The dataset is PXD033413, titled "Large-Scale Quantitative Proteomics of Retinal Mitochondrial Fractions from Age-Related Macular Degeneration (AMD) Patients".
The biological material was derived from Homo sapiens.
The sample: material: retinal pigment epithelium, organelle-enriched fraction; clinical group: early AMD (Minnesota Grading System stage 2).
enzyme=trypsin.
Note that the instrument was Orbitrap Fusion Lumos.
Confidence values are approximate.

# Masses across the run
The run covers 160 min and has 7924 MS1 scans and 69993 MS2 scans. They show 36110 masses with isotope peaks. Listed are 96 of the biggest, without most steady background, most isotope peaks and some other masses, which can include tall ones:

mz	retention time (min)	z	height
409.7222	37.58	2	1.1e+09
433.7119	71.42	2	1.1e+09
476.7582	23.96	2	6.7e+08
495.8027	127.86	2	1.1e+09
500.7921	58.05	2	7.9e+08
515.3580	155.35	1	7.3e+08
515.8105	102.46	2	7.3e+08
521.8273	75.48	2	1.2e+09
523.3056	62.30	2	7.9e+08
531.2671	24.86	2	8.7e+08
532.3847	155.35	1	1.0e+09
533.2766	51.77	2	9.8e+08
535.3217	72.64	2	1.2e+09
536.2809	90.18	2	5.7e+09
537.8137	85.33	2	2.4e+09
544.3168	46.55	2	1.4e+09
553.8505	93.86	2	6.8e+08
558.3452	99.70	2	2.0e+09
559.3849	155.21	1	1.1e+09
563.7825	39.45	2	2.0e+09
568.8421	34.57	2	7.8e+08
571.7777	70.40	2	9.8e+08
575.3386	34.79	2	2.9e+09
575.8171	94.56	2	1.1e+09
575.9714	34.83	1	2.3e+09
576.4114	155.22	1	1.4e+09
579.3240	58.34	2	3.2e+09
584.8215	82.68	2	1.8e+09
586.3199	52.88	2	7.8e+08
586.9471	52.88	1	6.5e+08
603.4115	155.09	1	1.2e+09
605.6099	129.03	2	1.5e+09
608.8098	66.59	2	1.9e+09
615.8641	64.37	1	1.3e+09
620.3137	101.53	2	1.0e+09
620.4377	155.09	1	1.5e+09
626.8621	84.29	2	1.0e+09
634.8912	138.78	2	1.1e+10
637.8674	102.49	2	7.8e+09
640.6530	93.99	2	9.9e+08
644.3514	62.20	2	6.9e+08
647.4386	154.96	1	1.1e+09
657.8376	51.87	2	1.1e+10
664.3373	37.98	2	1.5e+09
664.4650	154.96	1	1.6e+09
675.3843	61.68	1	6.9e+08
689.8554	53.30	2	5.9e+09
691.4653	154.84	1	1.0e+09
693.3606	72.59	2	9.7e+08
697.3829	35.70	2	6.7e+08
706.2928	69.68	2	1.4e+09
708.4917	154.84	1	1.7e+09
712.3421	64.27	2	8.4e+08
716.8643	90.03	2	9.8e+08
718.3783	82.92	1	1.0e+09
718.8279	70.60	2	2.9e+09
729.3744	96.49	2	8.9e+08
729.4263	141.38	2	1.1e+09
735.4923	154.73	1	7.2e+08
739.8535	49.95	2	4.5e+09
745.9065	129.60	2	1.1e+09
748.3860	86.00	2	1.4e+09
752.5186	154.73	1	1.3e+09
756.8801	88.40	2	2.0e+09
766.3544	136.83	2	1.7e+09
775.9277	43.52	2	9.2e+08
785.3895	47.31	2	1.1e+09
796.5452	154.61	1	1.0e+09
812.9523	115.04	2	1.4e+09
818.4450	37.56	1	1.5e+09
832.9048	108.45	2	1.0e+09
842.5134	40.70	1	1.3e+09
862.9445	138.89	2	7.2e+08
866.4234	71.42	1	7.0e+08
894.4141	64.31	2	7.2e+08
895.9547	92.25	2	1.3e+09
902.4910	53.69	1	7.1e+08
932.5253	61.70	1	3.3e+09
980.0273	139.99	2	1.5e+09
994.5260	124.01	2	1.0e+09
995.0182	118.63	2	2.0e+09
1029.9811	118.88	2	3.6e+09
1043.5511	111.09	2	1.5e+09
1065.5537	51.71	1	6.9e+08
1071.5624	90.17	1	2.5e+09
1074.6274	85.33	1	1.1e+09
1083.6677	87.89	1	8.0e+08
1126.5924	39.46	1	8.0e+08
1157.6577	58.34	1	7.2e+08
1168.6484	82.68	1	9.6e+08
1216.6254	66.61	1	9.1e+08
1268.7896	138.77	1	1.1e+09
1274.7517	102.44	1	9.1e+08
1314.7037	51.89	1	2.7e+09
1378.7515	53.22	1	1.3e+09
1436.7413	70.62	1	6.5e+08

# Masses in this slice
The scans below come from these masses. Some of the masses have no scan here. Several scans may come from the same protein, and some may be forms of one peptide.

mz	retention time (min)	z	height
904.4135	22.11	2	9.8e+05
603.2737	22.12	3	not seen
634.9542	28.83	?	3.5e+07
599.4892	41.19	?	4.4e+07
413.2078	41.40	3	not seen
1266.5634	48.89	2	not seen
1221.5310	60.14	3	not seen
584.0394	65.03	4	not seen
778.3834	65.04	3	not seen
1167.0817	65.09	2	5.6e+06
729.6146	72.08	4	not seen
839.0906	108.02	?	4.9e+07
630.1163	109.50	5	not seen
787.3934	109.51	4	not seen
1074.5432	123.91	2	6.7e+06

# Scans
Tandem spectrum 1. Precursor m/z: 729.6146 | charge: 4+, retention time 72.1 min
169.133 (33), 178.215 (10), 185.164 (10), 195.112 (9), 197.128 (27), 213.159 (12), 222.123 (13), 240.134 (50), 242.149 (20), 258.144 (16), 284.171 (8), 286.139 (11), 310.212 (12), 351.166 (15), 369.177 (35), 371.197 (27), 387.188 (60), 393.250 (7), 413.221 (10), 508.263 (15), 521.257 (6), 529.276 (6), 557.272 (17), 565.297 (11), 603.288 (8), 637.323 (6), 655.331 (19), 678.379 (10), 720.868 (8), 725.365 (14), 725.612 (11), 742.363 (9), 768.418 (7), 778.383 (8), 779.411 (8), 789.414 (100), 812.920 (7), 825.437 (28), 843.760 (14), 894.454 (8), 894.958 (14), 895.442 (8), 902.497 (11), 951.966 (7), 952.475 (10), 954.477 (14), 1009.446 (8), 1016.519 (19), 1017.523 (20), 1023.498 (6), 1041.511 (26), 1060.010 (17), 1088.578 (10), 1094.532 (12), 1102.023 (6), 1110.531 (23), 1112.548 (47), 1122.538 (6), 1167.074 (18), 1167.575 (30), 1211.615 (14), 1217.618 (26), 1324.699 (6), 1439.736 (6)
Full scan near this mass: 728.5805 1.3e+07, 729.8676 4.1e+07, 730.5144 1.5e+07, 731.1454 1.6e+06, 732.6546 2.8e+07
Peak annotations: 284.171 -> y2 +HK; 508.263 -> y4 +HS; 655.331 -> y5 +F; 768.418 -> y6 +L; 825.437 -> y7 +G; 413.221 -> y7 2+; 954.477 -> y8 +E; 1041.511 -> y9 +S; 521.257 -> y9 2+; 1112.548 -> y10 +A; 1211.615 -> y11 +V; 1324.699 -> y12 +L; 1439.736 -> y13 +D; 812.920 -> y15 2+ +GK; 894.454 -> y16 2+ +Y; 951.966 -> y17 2+ +D; 1060.010 -> y19 2+ +SE; 1110.531 -> y20 2+ +T; 1167.074 -> y21 2+ +L; 778.383 -> y21 3+; 843.760 -> y23 3+ +PV; 258.144 -> b2 +EK; 387.188 -> b3 +E; 637.323 -> y5-H2O; 1023.498 -> y9-H2O; 1094.532 -> y10-H2O; 1102.023 -> y20-NH3 2+; 240.134 -> b2-H2O; 369.177 -> b3-H2O; 565.297 -> b5-H2O; 678.379 -> b6-H2O; 1122.538 -> b21-NH3 2+; 725.365 -> prec-NH3 4+; 169.133 -> internal PV-CO; 185.164 -> internal VL-CO; 197.128 -> internal PV; 213.159 -> internal VL; 310.212 -> internal PVL; 725.612 -> prec-NH3 4+ iso1; 894.958 -> y16 2+ iso1; 952.475 -> y17 2+ iso1; 1167.575 -> y21 2+ iso1
Proposed peptide: EKEPVLTSEDYGKDLVASEGLFHSHK (very strong)
From: Spectrin alpha chain, erythrocytic 1 (SPTA1, P02549)
Likely also present: IQEWIPPSTPYK (2+), giving 242.149 -> b2; 557.272 -> b4; 789.414 -> y7; 902.497 -> y8; 1088.578 -> y9; 1217.618 -> y10

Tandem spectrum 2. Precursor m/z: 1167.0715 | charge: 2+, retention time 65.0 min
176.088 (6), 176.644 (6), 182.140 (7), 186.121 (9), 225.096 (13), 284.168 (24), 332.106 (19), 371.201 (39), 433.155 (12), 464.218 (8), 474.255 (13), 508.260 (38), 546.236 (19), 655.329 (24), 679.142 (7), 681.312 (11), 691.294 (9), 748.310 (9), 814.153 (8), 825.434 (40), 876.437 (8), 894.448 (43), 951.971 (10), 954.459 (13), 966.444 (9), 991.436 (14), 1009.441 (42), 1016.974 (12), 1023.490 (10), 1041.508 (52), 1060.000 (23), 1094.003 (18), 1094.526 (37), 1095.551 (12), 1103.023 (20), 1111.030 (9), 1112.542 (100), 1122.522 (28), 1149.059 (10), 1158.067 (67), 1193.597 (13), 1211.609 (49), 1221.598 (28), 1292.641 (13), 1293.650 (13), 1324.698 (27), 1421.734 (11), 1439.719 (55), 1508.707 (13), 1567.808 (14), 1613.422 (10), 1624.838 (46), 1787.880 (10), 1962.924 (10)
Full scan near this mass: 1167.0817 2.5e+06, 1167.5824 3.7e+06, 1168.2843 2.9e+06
Relative to scan 1, the neutral mass is about 582.30 Da lighter. Recurring here: scan 1's y9, y10, y11, y12, y13, y16 2+, y17 2+ and y19 2+.
Peak annotations: 284.168 -> y2 +HK; 371.201 -> y3 +S; 508.260 -> y4 +H; 655.329 -> y5 +F; 825.434 -> y7 +GL; 954.459 -> y8 +E; 1041.508 -> y9 +S; 1112.542 -> y10 +A; 1211.609 -> y11 +V; 1324.698 -> y12 +L; 1439.719 -> y13 +D; 1567.808 -> y14 +K; 1624.838 -> y15 +G; 1787.880 -> y16 +Y; 894.448 -> y16 2+; 951.971 -> y17 2+ +D; 1060.000 -> y19 2+ +SE; 546.236 -> b5; 1009.441 -> b9; 1122.522 -> b10 +L; 1221.598 -> b11 +V; 1292.641 -> b12 +A; 1508.707 -> b14 +SE; 1962.924 -> b18; 1094.003 -> b20 2+ +SH; 1023.490 -> y9-H2O; 1094.526 -> y10-H2O; 1193.597 -> y11-H2O; 1421.734 -> y13-H2O; 691.294 -> b6-H2O; 748.310 -> b7-H2O; 991.436 -> b9-H2O; 1016.974 -> b19-NH3 2+; 1158.067 -> prec-H2O 2+; 186.121 -> internal GK; 225.096 -> internal HS; 332.106 -> internal SED; 433.155 -> internal TSED; 1293.650 -> b12 iso1
Proposed peptide: LTSEDYGKDLVASEGLFHSHK (very strong)
From: Spectrin alpha chain, erythrocytic 1 (SPTA1, P02549)

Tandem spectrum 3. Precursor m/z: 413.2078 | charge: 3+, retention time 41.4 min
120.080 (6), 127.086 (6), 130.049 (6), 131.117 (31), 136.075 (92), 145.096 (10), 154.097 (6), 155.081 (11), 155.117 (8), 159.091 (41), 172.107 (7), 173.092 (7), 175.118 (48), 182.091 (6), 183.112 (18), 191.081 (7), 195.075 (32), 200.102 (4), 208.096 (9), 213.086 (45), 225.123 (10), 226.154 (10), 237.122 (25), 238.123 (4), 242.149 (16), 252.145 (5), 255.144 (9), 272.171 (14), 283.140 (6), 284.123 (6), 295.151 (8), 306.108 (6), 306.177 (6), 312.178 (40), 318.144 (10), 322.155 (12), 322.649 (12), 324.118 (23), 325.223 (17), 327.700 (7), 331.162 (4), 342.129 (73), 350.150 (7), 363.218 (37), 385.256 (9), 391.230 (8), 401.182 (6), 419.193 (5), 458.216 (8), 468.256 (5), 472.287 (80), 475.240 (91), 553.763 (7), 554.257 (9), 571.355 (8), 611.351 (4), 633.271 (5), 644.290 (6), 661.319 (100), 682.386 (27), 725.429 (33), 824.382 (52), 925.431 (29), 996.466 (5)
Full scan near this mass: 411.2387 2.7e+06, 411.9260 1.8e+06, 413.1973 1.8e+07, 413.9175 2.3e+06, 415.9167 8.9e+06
Peak annotations: 175.118 -> y1 +R; 312.178 -> y2 +H; 475.240 -> y3 +Y; 238.123 -> y3 2+; 661.319 -> y4 +W; 331.162 -> y4 2+; 824.382 -> y5 +Y; 925.431 -> y6 +T; 996.466 -> y7 +A; 242.149 -> b2 +LQ; 295.151 -> y2-NH3; 458.216 -> y3-NH3; 644.290 -> y4-NH3; 322.649 -> y4-NH3 2+; 553.763 -> y8-H2O 2+; 554.257 -> y8-NH3 2+; 225.123 -> b2-NH3; 145.096 -> internal AT-CO; 155.081 -> internal AT-H2O; 172.107 -> internal QA-CO; 173.092 -> internal AT; 200.102 -> internal QA; 322.155 -> internal YW-CO; 350.150 -> internal YW; 136.075 -> immonium Y; 159.091 -> immonium W
Proposed peptide: LQATYWYHR (very strong)
From: Spectrin alpha chain, erythrocytic 1 (SPTA1, P02549)

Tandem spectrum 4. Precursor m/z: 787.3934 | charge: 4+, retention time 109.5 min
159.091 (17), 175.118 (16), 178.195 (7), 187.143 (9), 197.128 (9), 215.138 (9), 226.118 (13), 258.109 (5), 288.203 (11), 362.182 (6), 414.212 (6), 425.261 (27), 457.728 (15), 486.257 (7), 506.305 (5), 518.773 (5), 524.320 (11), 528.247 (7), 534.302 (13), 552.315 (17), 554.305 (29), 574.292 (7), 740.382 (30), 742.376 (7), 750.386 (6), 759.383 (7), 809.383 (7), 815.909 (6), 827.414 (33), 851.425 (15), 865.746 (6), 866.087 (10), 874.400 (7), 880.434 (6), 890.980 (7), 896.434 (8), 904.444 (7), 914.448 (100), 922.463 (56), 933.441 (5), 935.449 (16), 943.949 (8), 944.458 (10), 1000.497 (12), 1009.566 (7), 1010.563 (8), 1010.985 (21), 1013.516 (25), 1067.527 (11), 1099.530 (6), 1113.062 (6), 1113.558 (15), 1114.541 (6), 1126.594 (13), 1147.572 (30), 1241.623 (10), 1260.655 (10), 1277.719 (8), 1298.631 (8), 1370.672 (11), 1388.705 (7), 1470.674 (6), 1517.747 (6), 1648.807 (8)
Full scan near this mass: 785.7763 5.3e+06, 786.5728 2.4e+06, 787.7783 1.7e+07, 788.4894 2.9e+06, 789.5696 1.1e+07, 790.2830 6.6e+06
Peak annotations: 175.118 -> y1 +R; 288.203 -> y2 +I; 425.261 -> y3 +H; 554.305 -> y4 +E; 740.382 -> y5 +W; 827.414 -> y6 +S; 414.212 -> y6 2+; 914.448 -> y7 +S; 457.728 -> y7 2+; 1013.516 -> y8 +V; 1126.594 -> y9 +L; 1241.623 -> y10 +D; 1370.672 -> y11 +E; 943.949 -> y15 2+; 1000.497 -> y16 2+ +I; 1113.062 -> y18 2+ +PQ; 742.376 -> y18 3+; 865.746 -> y22 3+; 215.138 -> b2 +LT; 552.315 -> b5 +LSH; 851.425 -> b8 +PSD; 922.463 -> b9 +A; 1147.572 -> b11 +PQ; 574.292 -> b11 2+; 1260.655 -> b12 +I; 1388.705 -> b13 +Q; 1517.747 -> b14 +E; 759.383 -> b14 2+; 1648.807 -> b15 +M; 1010.985 -> b18 2+ +KED; 1067.527 -> b19 2+ +L; 362.182 -> y5-NH3 2+; 896.434 -> y7-H2O; 935.449 -> y15-NH3 2+; 197.128 -> b2-H2O; 534.302 -> b5-H2O; 904.444 -> b9-H2O; 880.434 -> b16-NH3 2+; 944.458 -> b17-H2O 2+; 187.143 -> a2; 524.320 -> a5; 226.118 -> internal PQ; 258.109 -> internal QE; 486.257 -> internal KEDL; 159.091 -> immonium W; 866.087 -> y22 3+ iso1; 1113.558 -> y18 2+ iso1
Proposed peptide: LTLSHPSDAPQIQEMKEDLVSSWEHIR (very strong)
From: Spectrin alpha chain, erythrocytic 1 (SPTA1, P02549)

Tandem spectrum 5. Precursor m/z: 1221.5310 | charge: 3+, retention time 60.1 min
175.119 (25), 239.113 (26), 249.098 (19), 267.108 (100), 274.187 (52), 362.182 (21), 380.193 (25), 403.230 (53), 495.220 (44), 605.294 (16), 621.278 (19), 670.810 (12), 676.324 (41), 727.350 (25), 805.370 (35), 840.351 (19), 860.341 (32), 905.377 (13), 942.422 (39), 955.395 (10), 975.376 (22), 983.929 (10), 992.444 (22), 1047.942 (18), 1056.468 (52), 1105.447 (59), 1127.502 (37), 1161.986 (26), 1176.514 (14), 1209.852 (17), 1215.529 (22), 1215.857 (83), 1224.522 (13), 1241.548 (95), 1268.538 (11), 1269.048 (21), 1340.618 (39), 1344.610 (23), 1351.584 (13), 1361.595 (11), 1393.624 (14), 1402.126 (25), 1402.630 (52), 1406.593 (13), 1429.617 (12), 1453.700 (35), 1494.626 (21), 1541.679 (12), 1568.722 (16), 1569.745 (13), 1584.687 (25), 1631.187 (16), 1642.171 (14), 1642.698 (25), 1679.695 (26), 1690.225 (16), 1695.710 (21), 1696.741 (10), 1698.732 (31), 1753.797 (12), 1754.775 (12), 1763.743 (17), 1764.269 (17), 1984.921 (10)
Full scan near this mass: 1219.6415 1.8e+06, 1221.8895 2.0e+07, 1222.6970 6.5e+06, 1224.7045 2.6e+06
Peak annotations: 175.119 -> y1 +R; 274.187 -> y2 +V; 403.230 -> y3 +E; 605.294 -> y5 +SD; 676.324 -> y6 +A; 805.370 -> y7 +E; 942.422 -> y8 +H; 1056.468 -> y9 +N; 1127.502 -> y10 +A; 1241.548 -> y11 +N; 621.278 -> y11 2+; 1340.618 -> y12 +V; 670.810 -> y12 2+; 1453.700 -> y13 +L; 727.350 -> y13 2+; 1568.722 -> y14 +D; 1753.797 -> y16 +GQ; 992.444 -> y18 2+ +ET; 1344.610 -> y24 2+; 1402.126 -> y25 2+ +D; 1584.687 -> y28 2+ +SYD; 1698.732 -> y30 2+ +ID; 267.108 -> b2 +HE; 380.193 -> b3 +I; 495.220 -> b4 +D; 860.341 -> b7 +SYD; 975.376 -> b8 +D; 1406.593 -> b11 +RFQ; 1679.695 -> b14 +SAD; 840.351 -> b14 2+; 955.395 -> b16 2+ +ET; 1047.942 -> b18 2+ +GQ; 1105.447 -> b19 2+ +D; 1161.986 -> b20 2+ +L; 1268.538 -> b22 2+ +VN; 1429.617 -> b25 2+ +ANH; 1224.522 -> y11-NH3; 983.929 -> y18-NH3 2+; 1393.624 -> y25-NH3 2+; 1690.225 -> y30-NH3 2+; 249.098 -> b2-H2O; 362.182 -> b3-H2O; 239.113 -> a2; 1215.529 -> prec-H2O 3+; 1215.857 -> prec-NH3 3+; 1269.048 -> b22 2+ iso1; 1402.630 -> y25 2+ iso1
Proposed peptide: HEIDSYDDRFQSADETGQDLVNANHEASDEVR (very strong)
From: Spectrin alpha chain, erythrocytic 1 (SPTA1, P02549)

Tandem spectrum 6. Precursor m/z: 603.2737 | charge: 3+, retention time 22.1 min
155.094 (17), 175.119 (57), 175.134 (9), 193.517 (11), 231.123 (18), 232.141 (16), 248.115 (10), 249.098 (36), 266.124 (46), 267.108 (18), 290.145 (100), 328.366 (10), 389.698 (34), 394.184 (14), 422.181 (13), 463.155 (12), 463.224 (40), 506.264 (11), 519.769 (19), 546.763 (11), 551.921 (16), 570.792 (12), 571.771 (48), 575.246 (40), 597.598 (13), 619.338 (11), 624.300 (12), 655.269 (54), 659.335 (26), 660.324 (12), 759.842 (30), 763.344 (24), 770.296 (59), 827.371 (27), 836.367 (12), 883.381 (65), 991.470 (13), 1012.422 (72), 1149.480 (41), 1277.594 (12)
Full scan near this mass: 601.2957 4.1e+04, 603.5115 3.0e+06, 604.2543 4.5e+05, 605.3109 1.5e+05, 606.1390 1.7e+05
Peak annotations: 175.119 -> y1 +R; 290.145 -> y2 +D; 655.269 -> y5 +SYD; 770.296 -> y6 +D; 883.381 -> y7 +I; 1012.422 -> y8 +E; 1149.480 -> y9 +H; 575.246 -> y9 2+; 1277.594 -> y10 +K; 266.124 -> b2 +HQ; 394.184 -> b3 +Q; 659.335 -> b5 +HK; 463.224 -> b7 2+ +HE; 519.769 -> b8 2+ +I; 759.842 -> b12 2+; 763.344 -> y12-NH3 2+; 827.371 -> y13-NH3 2+; 248.115 -> b2-H2O; 249.098 -> b2-NH3; 389.698 -> b6-H2O 2+; 597.598 -> prec-NH3 3+; 267.108 -> internal HE
Proposed peptide: HQQHKHEIDSYDDR (very strong)
From: Spectrin alpha chain, erythrocytic 1 (SPTA1, P02549)

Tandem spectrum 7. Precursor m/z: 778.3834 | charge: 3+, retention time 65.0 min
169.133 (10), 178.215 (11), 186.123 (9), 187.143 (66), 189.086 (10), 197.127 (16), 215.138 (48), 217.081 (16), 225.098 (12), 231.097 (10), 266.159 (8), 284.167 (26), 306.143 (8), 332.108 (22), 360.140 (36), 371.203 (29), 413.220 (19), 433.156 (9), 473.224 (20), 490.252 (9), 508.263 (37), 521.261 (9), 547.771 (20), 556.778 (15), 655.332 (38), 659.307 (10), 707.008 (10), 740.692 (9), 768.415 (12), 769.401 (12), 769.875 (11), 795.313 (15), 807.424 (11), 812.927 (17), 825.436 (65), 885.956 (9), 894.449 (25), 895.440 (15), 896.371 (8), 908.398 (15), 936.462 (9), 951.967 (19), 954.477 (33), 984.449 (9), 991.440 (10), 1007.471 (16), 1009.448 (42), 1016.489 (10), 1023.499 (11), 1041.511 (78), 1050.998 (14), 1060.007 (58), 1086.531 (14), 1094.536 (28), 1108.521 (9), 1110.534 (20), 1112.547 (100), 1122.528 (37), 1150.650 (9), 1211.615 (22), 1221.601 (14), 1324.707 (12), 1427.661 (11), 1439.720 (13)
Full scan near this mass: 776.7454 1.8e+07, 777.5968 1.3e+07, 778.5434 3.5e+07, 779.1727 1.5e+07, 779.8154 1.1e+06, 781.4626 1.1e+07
Same neutral mass as scan 2, at another charge and at about the same time. The peaks in common include that scan's y9, y10, y11, y12, y13, y16 2+, y17 2+ and y19 2+.
Peak annotations: 284.167 -> y2 +HK; 371.203 -> y3 +S; 508.263 -> y4 +H; 655.332 -> y5 +F; 768.415 -> y6 +L; 825.436 -> y7 +G; 413.220 -> y7 2+; 954.477 -> y8 +E; 1041.511 -> y9 +S; 521.261 -> y9 2+; 1112.547 -> y10 +A; 556.778 -> y10 2+; 1211.615 -> y11 +V; 1324.707 -> y12 +L; 1439.720 -> y13 +D; 812.927 -> y15 2+ +GK; 894.449 -> y16 2+ +Y; 951.967 -> y17 2+ +D; 1016.489 -> y18 2+ +E; 1060.007 -> y19 2+ +S; 707.008 -> y19 3+; 1110.534 -> y20 2+ +T; 740.692 -> y20 3+; 215.138 -> b2 +LT; 1009.448 -> b9; 1122.528 -> b10 +L; 1221.601 -> b11 +V; 266.159 -> y2-H2O; 490.252 -> y4-H2O; 807.424 -> y7-H2O; 936.462 -> y8-H2O; 1023.499 -> y9-H2O; 1094.536 -> y10-H2O; 547.771 -> y10-H2O 2+; 1050.998 -> y19-H2O 2+; 197.127 -> b2-H2O; 991.440 -> b9-H2O; 187.143 -> a2; 186.123 -> internal GK; 189.086 -> internal TS; 217.081 -> internal SE; 225.098 -> internal HS; 332.108 -> internal SED; 433.156 -> internal TSED
Proposed peptide: LTSEDYGKDLVASEGLFHSHK (very strong)
From: Spectrin alpha chain, erythrocytic 1 (SPTA1, P02549)

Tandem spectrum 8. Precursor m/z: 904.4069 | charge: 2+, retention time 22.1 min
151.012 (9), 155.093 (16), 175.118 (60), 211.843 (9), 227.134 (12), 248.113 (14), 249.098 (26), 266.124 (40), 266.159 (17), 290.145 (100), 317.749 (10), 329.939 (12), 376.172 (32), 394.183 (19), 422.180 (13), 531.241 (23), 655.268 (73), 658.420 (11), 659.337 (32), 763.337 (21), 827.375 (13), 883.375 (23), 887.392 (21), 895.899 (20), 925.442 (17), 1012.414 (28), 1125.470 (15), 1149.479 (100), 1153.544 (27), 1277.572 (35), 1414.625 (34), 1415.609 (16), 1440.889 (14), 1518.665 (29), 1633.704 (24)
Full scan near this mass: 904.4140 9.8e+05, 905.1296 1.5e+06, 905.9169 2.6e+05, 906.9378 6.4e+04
Same neutral mass as scan 6, in a different charge state and at about the same time. The peaks in common include scan 6's b5, y1, y2, y5, y7, y8, y9 and y10.
Peak annotations: 175.118 -> y1 +R; 290.145 -> y2 +D; 655.268 -> y5 +SYD; 883.375 -> y7 +ID; 1012.414 -> y8 +E; 1149.479 -> y9 +H; 1277.572 -> y10 +K; 1414.625 -> y11 +H; 266.124 -> b2 +HQ; 394.183 -> b3 +Q; 531.241 -> b4 +H; 659.337 -> b5 +K; 925.442 -> b7 +HE; 1153.544 -> b9 +ID; 1518.665 -> b12 +SYD; 1633.704 -> b13 +D; 763.337 -> y12-NH3 2+; 827.375 -> y13-NH3 2+; 248.113 -> b2-H2O; 249.098 -> b2-NH3; 376.172 -> b3-H2O; 895.899 -> prec-NH3 2+; 266.159 -> internal HK
Proposed peptide: HQQHKHEIDSYDDR (very strong)
From: Spectrin alpha chain, erythrocytic 1 (SPTA1, P02549)

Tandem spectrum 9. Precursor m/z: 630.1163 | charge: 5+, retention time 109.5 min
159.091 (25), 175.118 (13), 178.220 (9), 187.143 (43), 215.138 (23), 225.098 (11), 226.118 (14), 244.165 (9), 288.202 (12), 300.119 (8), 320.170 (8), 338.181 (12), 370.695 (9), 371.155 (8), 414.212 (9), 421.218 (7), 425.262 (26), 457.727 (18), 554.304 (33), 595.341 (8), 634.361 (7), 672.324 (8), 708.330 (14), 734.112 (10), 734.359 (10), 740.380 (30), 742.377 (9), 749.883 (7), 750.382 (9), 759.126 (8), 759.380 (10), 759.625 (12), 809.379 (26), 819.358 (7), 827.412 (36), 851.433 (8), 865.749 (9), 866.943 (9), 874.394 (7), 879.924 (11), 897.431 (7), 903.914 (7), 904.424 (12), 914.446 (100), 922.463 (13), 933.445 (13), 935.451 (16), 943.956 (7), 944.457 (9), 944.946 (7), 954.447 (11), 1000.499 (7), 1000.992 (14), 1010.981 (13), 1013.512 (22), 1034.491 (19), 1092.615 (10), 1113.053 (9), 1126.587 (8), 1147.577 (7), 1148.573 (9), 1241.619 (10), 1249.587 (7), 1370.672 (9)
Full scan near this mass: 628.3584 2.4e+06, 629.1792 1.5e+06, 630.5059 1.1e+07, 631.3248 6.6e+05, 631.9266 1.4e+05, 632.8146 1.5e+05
The same neutral mass as scan 4, at another charge and at about the same time. The peaks in common include that scan's y9, y10, y11, y15 2+, y16 2+, y18 2+, y18 3+ and y22 3+.
Peak annotations: 175.118 -> y1 +R; 288.202 -> y2 +I; 425.262 -> y3 +H; 554.304 -> y4 +E; 740.380 -> y5 +W; 370.695 -> y5 2+; 827.412 -> y6 +S; 414.212 -> y6 2+; 914.446 -> y7 +S; 457.727 -> y7 2+; 1013.512 -> y8 +V; 1126.587 -> y9 +L; 1241.619 -> y10 +D; 1370.672 -> y11 +E; 749.883 -> y12 2+ +K; 879.924 -> y14 2+ +EM; 943.956 -> y15 2+ +Q; 1000.499 -> y16 2+ +I; 1113.053 -> y18 2+ +PQ; 742.377 -> y18 3+; 1148.573 -> y19 2+ +A; 1249.587 -> y21 2+ +SD; 865.749 -> y22 3+ +P; 215.138 -> b2 +LT; 851.433 -> b8; 922.463 -> b9 +A; 1147.577 -> b11 +PQ; 759.380 -> b14 2+ +IQE; 1010.981 -> b18 2+; 897.431 -> y7-NH3; 935.451 -> y15-NH3 2+; 750.382 -> b14-H2O 2+; 944.457 -> b17-H2O 2+; 944.946 -> b17-NH3 2+; 187.143 -> a2; 225.098 -> internal SH; 226.118 -> internal PQ; 300.119 -> internal PSD; 320.170 -> internal LSH-H2O; 338.181 -> internal LSH; 371.155 -> internal PSDA; 159.091 -> immonium W
Proposed peptide: LTLSHPSDAPQIQEMKEDLVSSWEHIR (very strong)
From: Spectrin alpha chain, erythrocytic 1 (SPTA1, P02549)

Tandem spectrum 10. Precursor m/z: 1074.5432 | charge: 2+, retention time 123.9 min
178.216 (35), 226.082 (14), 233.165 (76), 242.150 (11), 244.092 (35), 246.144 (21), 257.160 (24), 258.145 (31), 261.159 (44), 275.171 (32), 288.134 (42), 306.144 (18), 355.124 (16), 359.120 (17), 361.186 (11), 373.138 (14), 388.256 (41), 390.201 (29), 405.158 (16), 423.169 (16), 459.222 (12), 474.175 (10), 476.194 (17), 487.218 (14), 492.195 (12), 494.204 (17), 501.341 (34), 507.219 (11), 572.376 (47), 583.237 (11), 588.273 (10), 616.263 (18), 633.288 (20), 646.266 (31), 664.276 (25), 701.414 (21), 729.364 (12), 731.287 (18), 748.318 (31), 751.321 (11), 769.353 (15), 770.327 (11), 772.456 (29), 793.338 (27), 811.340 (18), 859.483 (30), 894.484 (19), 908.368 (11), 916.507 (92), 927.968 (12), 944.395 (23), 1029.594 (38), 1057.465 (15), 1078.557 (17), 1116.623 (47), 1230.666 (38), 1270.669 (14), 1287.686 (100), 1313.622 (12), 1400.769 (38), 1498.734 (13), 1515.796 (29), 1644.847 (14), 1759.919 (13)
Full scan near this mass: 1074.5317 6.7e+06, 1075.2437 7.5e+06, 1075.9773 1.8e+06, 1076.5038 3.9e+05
Peak annotations: 275.171 -> y2 +QK; 388.256 -> y3 +L; 501.341 -> y4 +L; 572.376 -> y5 +A; 701.414 -> y6 +E; 772.456 -> y7 +A; 859.483 -> y8 +S; 916.507 -> y9 +G; 1029.594 -> y10 +L; 1116.623 -> y11 +S; 1230.666 -> y12 +N; 1287.686 -> y13 +G; 1400.769 -> y14 +L; 1515.796 -> y15 +D; 1644.847 -> y16 +E; 261.159 -> b2 +FL; 390.201 -> b3 +E; 633.288 -> b5 +NE; 748.318 -> b6 +D; 257.160 -> y2-H2O; 258.145 -> y2-NH3; 1270.669 -> y13-NH3; 487.218 -> b4-NH3; 616.263 -> b5-NH3; 731.287 -> b6-NH3; 233.165 -> a2; 226.082 -> internal EN-H2O; 242.150 -> internal LQ; 244.092 -> internal EN; 359.120 -> internal NED
Proposed peptide: FLENEDLGNSLGSAEALLQK (very strong)
From: Spectrin alpha chain, erythrocytic 1 (SPTA1, P02549)

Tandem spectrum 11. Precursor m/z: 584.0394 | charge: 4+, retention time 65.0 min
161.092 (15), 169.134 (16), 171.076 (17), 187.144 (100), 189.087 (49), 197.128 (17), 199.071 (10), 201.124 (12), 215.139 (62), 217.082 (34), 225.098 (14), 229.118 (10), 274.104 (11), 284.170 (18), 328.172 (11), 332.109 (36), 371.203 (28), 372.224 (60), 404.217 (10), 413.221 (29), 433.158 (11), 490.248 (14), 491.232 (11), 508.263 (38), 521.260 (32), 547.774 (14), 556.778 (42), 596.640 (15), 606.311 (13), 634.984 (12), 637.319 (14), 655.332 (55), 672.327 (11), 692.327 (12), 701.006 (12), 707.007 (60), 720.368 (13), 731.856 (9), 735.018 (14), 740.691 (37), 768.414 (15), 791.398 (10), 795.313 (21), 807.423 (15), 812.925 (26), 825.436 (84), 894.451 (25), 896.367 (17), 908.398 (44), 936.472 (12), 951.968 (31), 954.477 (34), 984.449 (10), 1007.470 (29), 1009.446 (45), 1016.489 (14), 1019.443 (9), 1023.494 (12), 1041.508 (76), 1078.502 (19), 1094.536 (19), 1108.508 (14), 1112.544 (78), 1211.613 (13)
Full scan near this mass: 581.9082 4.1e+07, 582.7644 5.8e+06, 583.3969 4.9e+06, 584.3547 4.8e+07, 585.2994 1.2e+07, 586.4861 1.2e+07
The same neutral mass as scan 2, in a different charge state and at about the same time. The peaks in common include scan 2's y5, y7, y8, y9, y10, y11, y16 2+ and y17 2+.
Peak annotations: 284.170 -> y2 +HK; 371.203 -> y3 +S; 508.263 -> y4 +H; 655.332 -> y5 +F; 328.172 -> y5 2+; 768.414 -> y6 +L; 825.436 -> y7 +G; 413.221 -> y7 2+; 954.477 -> y8 +E; 1041.508 -> y9 +S; 521.260 -> y9 2+; 1112.544 -> y10 +A; 556.778 -> y10 2+; 1211.613 -> y11 +V; 606.311 -> y11 2+; 720.368 -> y13 2+ +DL; 812.925 -> y15 2+ +GK; 894.451 -> y16 2+ +Y; 596.640 -> y16 3+; 951.968 -> y17 2+ +D; 634.984 -> y17 3+; 1016.489 -> y18 2+ +E; 707.007 -> y19 3+ +S; 740.691 -> y20 3+ +T; 215.139 -> b2 +LT; 1009.446 -> b9; 490.248 -> y4-H2O; 491.232 -> y4-NH3; 637.319 -> y5-H2O; 807.423 -> y7-H2O; 404.217 -> y7-H2O 2+; 936.472 -> y8-H2O; 1023.494 -> y9-H2O; 1094.536 -> y10-H2O; 547.774 -> y10-H2O 2+; 197.128 -> b2-H2O; 187.144 -> a2; 161.092 -> internal TS-CO; 171.076 -> internal TS-H2O; 189.087 -> internal TS; 199.071 -> internal SE-H2O; 201.124 -> internal DL-CO; 217.082 -> internal SE; 225.098 -> internal HS; 229.118 -> internal DL; 274.104 -> internal SEG; 332.109 -> internal SED; 433.158 -> internal TSED
Proposed peptide: LTSEDYGKDLVASEGLFHSHK (very strong)
From: Spectrin alpha chain, erythrocytic 1 (SPTA1, P02549)

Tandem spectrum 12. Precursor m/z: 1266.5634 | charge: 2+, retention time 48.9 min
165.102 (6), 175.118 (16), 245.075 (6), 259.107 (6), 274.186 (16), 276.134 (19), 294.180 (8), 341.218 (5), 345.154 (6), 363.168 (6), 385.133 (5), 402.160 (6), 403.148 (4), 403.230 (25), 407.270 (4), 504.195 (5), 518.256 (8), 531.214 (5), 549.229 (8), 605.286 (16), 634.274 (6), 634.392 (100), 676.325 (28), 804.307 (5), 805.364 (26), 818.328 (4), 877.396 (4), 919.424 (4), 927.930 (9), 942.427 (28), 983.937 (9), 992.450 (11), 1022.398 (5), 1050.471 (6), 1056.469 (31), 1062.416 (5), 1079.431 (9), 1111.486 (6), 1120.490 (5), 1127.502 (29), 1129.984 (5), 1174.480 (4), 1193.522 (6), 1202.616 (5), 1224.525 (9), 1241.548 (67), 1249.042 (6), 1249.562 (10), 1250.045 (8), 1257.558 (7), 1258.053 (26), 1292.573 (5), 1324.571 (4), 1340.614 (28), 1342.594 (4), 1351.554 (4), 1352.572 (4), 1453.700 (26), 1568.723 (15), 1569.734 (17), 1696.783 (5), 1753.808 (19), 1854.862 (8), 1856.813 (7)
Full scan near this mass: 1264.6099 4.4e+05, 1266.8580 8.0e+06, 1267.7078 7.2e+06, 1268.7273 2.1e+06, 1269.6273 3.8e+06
Compared with scan 5, the neutral mass is about 1130.46 Da lighter. The peaks in common include that scan's y9, y10, y11, y12, y13, y14, y16 and y18 2+. Shifted by that mass: that scan's b11 to 276.134 (b2 here), b14 to 549.229 (b5 here).
Peak annotations: 175.118 -> y1 +R; 274.186 -> y2 +V; 403.230 -> y3 +E; 518.256 -> y4 +D; 605.286 -> y5 +S; 676.325 -> y6 +A; 805.364 -> y7 +E; 942.427 -> y8 +H; 1056.469 -> y9 +N; 1127.502 -> y10 +A; 1241.548 -> y11 +N; 1340.614 -> y12 +V; 1453.700 -> y13 +L; 1568.723 -> y14 +D; 1696.783 -> y15 +Q; 1753.808 -> y16 +G; 1854.862 -> y17 +T; 927.930 -> y17 2+; 992.450 -> y18 2+ +E; 276.134 -> b2 +FQ; 363.168 -> b3 +S; 549.229 -> b5 +AD; 1079.431 -> b10; 1856.813 -> b17; 1129.984 -> b21 2+; 1224.525 -> y11-NH3; 919.424 -> y17-NH3 2+; 983.937 -> y18-NH3 2+; 1120.490 -> y21-NH3 2+; 259.107 -> b2-NH3; 345.154 -> b3-H2O; 531.214 -> b5-H2O; 818.328 -> b8-H2O; 1257.558 -> prec-H2O 2+; 1258.053 -> prec-NH3 2+; 245.075 -> internal DE; 402.160 -> internal QSAD; 403.148 -> internal SADE; 1569.734 -> y14 iso1
Proposed peptide: FQSADETGQDLVNANHEASDEVR (very strong)
From: Spectrin alpha chain, erythrocytic 1 (SPTA1, P02549)

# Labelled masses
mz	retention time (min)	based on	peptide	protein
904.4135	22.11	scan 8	HQQHKHEIDSYDDR	SPTA1
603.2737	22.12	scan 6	HQQHKHEIDSYDDR	SPTA1
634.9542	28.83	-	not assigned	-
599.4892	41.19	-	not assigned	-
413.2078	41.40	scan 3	LQATYWYHR	SPTA1
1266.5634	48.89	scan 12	FQSADETGQDLVNANHEASDEVR	SPTA1
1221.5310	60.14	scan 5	HEIDSYDDRFQSADETGQDLVNANHEASDEVR	SPTA1
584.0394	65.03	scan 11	LTSEDYGKDLVASEGLFHSHK	SPTA1
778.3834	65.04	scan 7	LTSEDYGKDLVASEGLFHSHK	SPTA1
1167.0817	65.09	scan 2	LTSEDYGKDLVASEGLFHSHK	SPTA1
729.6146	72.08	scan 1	EKEPVLTSEDYGKDLVASEGLFHSHK	SPTA1
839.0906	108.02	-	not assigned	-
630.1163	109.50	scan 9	LTLSHPSDAPQIQEMKEDLVSSWEHIR	SPTA1
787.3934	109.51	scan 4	LTLSHPSDAPQIQEMKEDLVSSWEHIR	SPTA1
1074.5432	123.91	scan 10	FLENEDLGNSLGSAEALLQK	SPTA1

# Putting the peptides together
- Scans 1, 2, 3, 4, 5, 6, 7, 8, 9, 10, 11 and 12: 8 peptides of Spectrin alpha chain, erythrocytic 1 (SPTA1, P02549). These scans cover residues 282-307, 330-356, 366-374, 412-448 and 498-517 of its 2419 residues.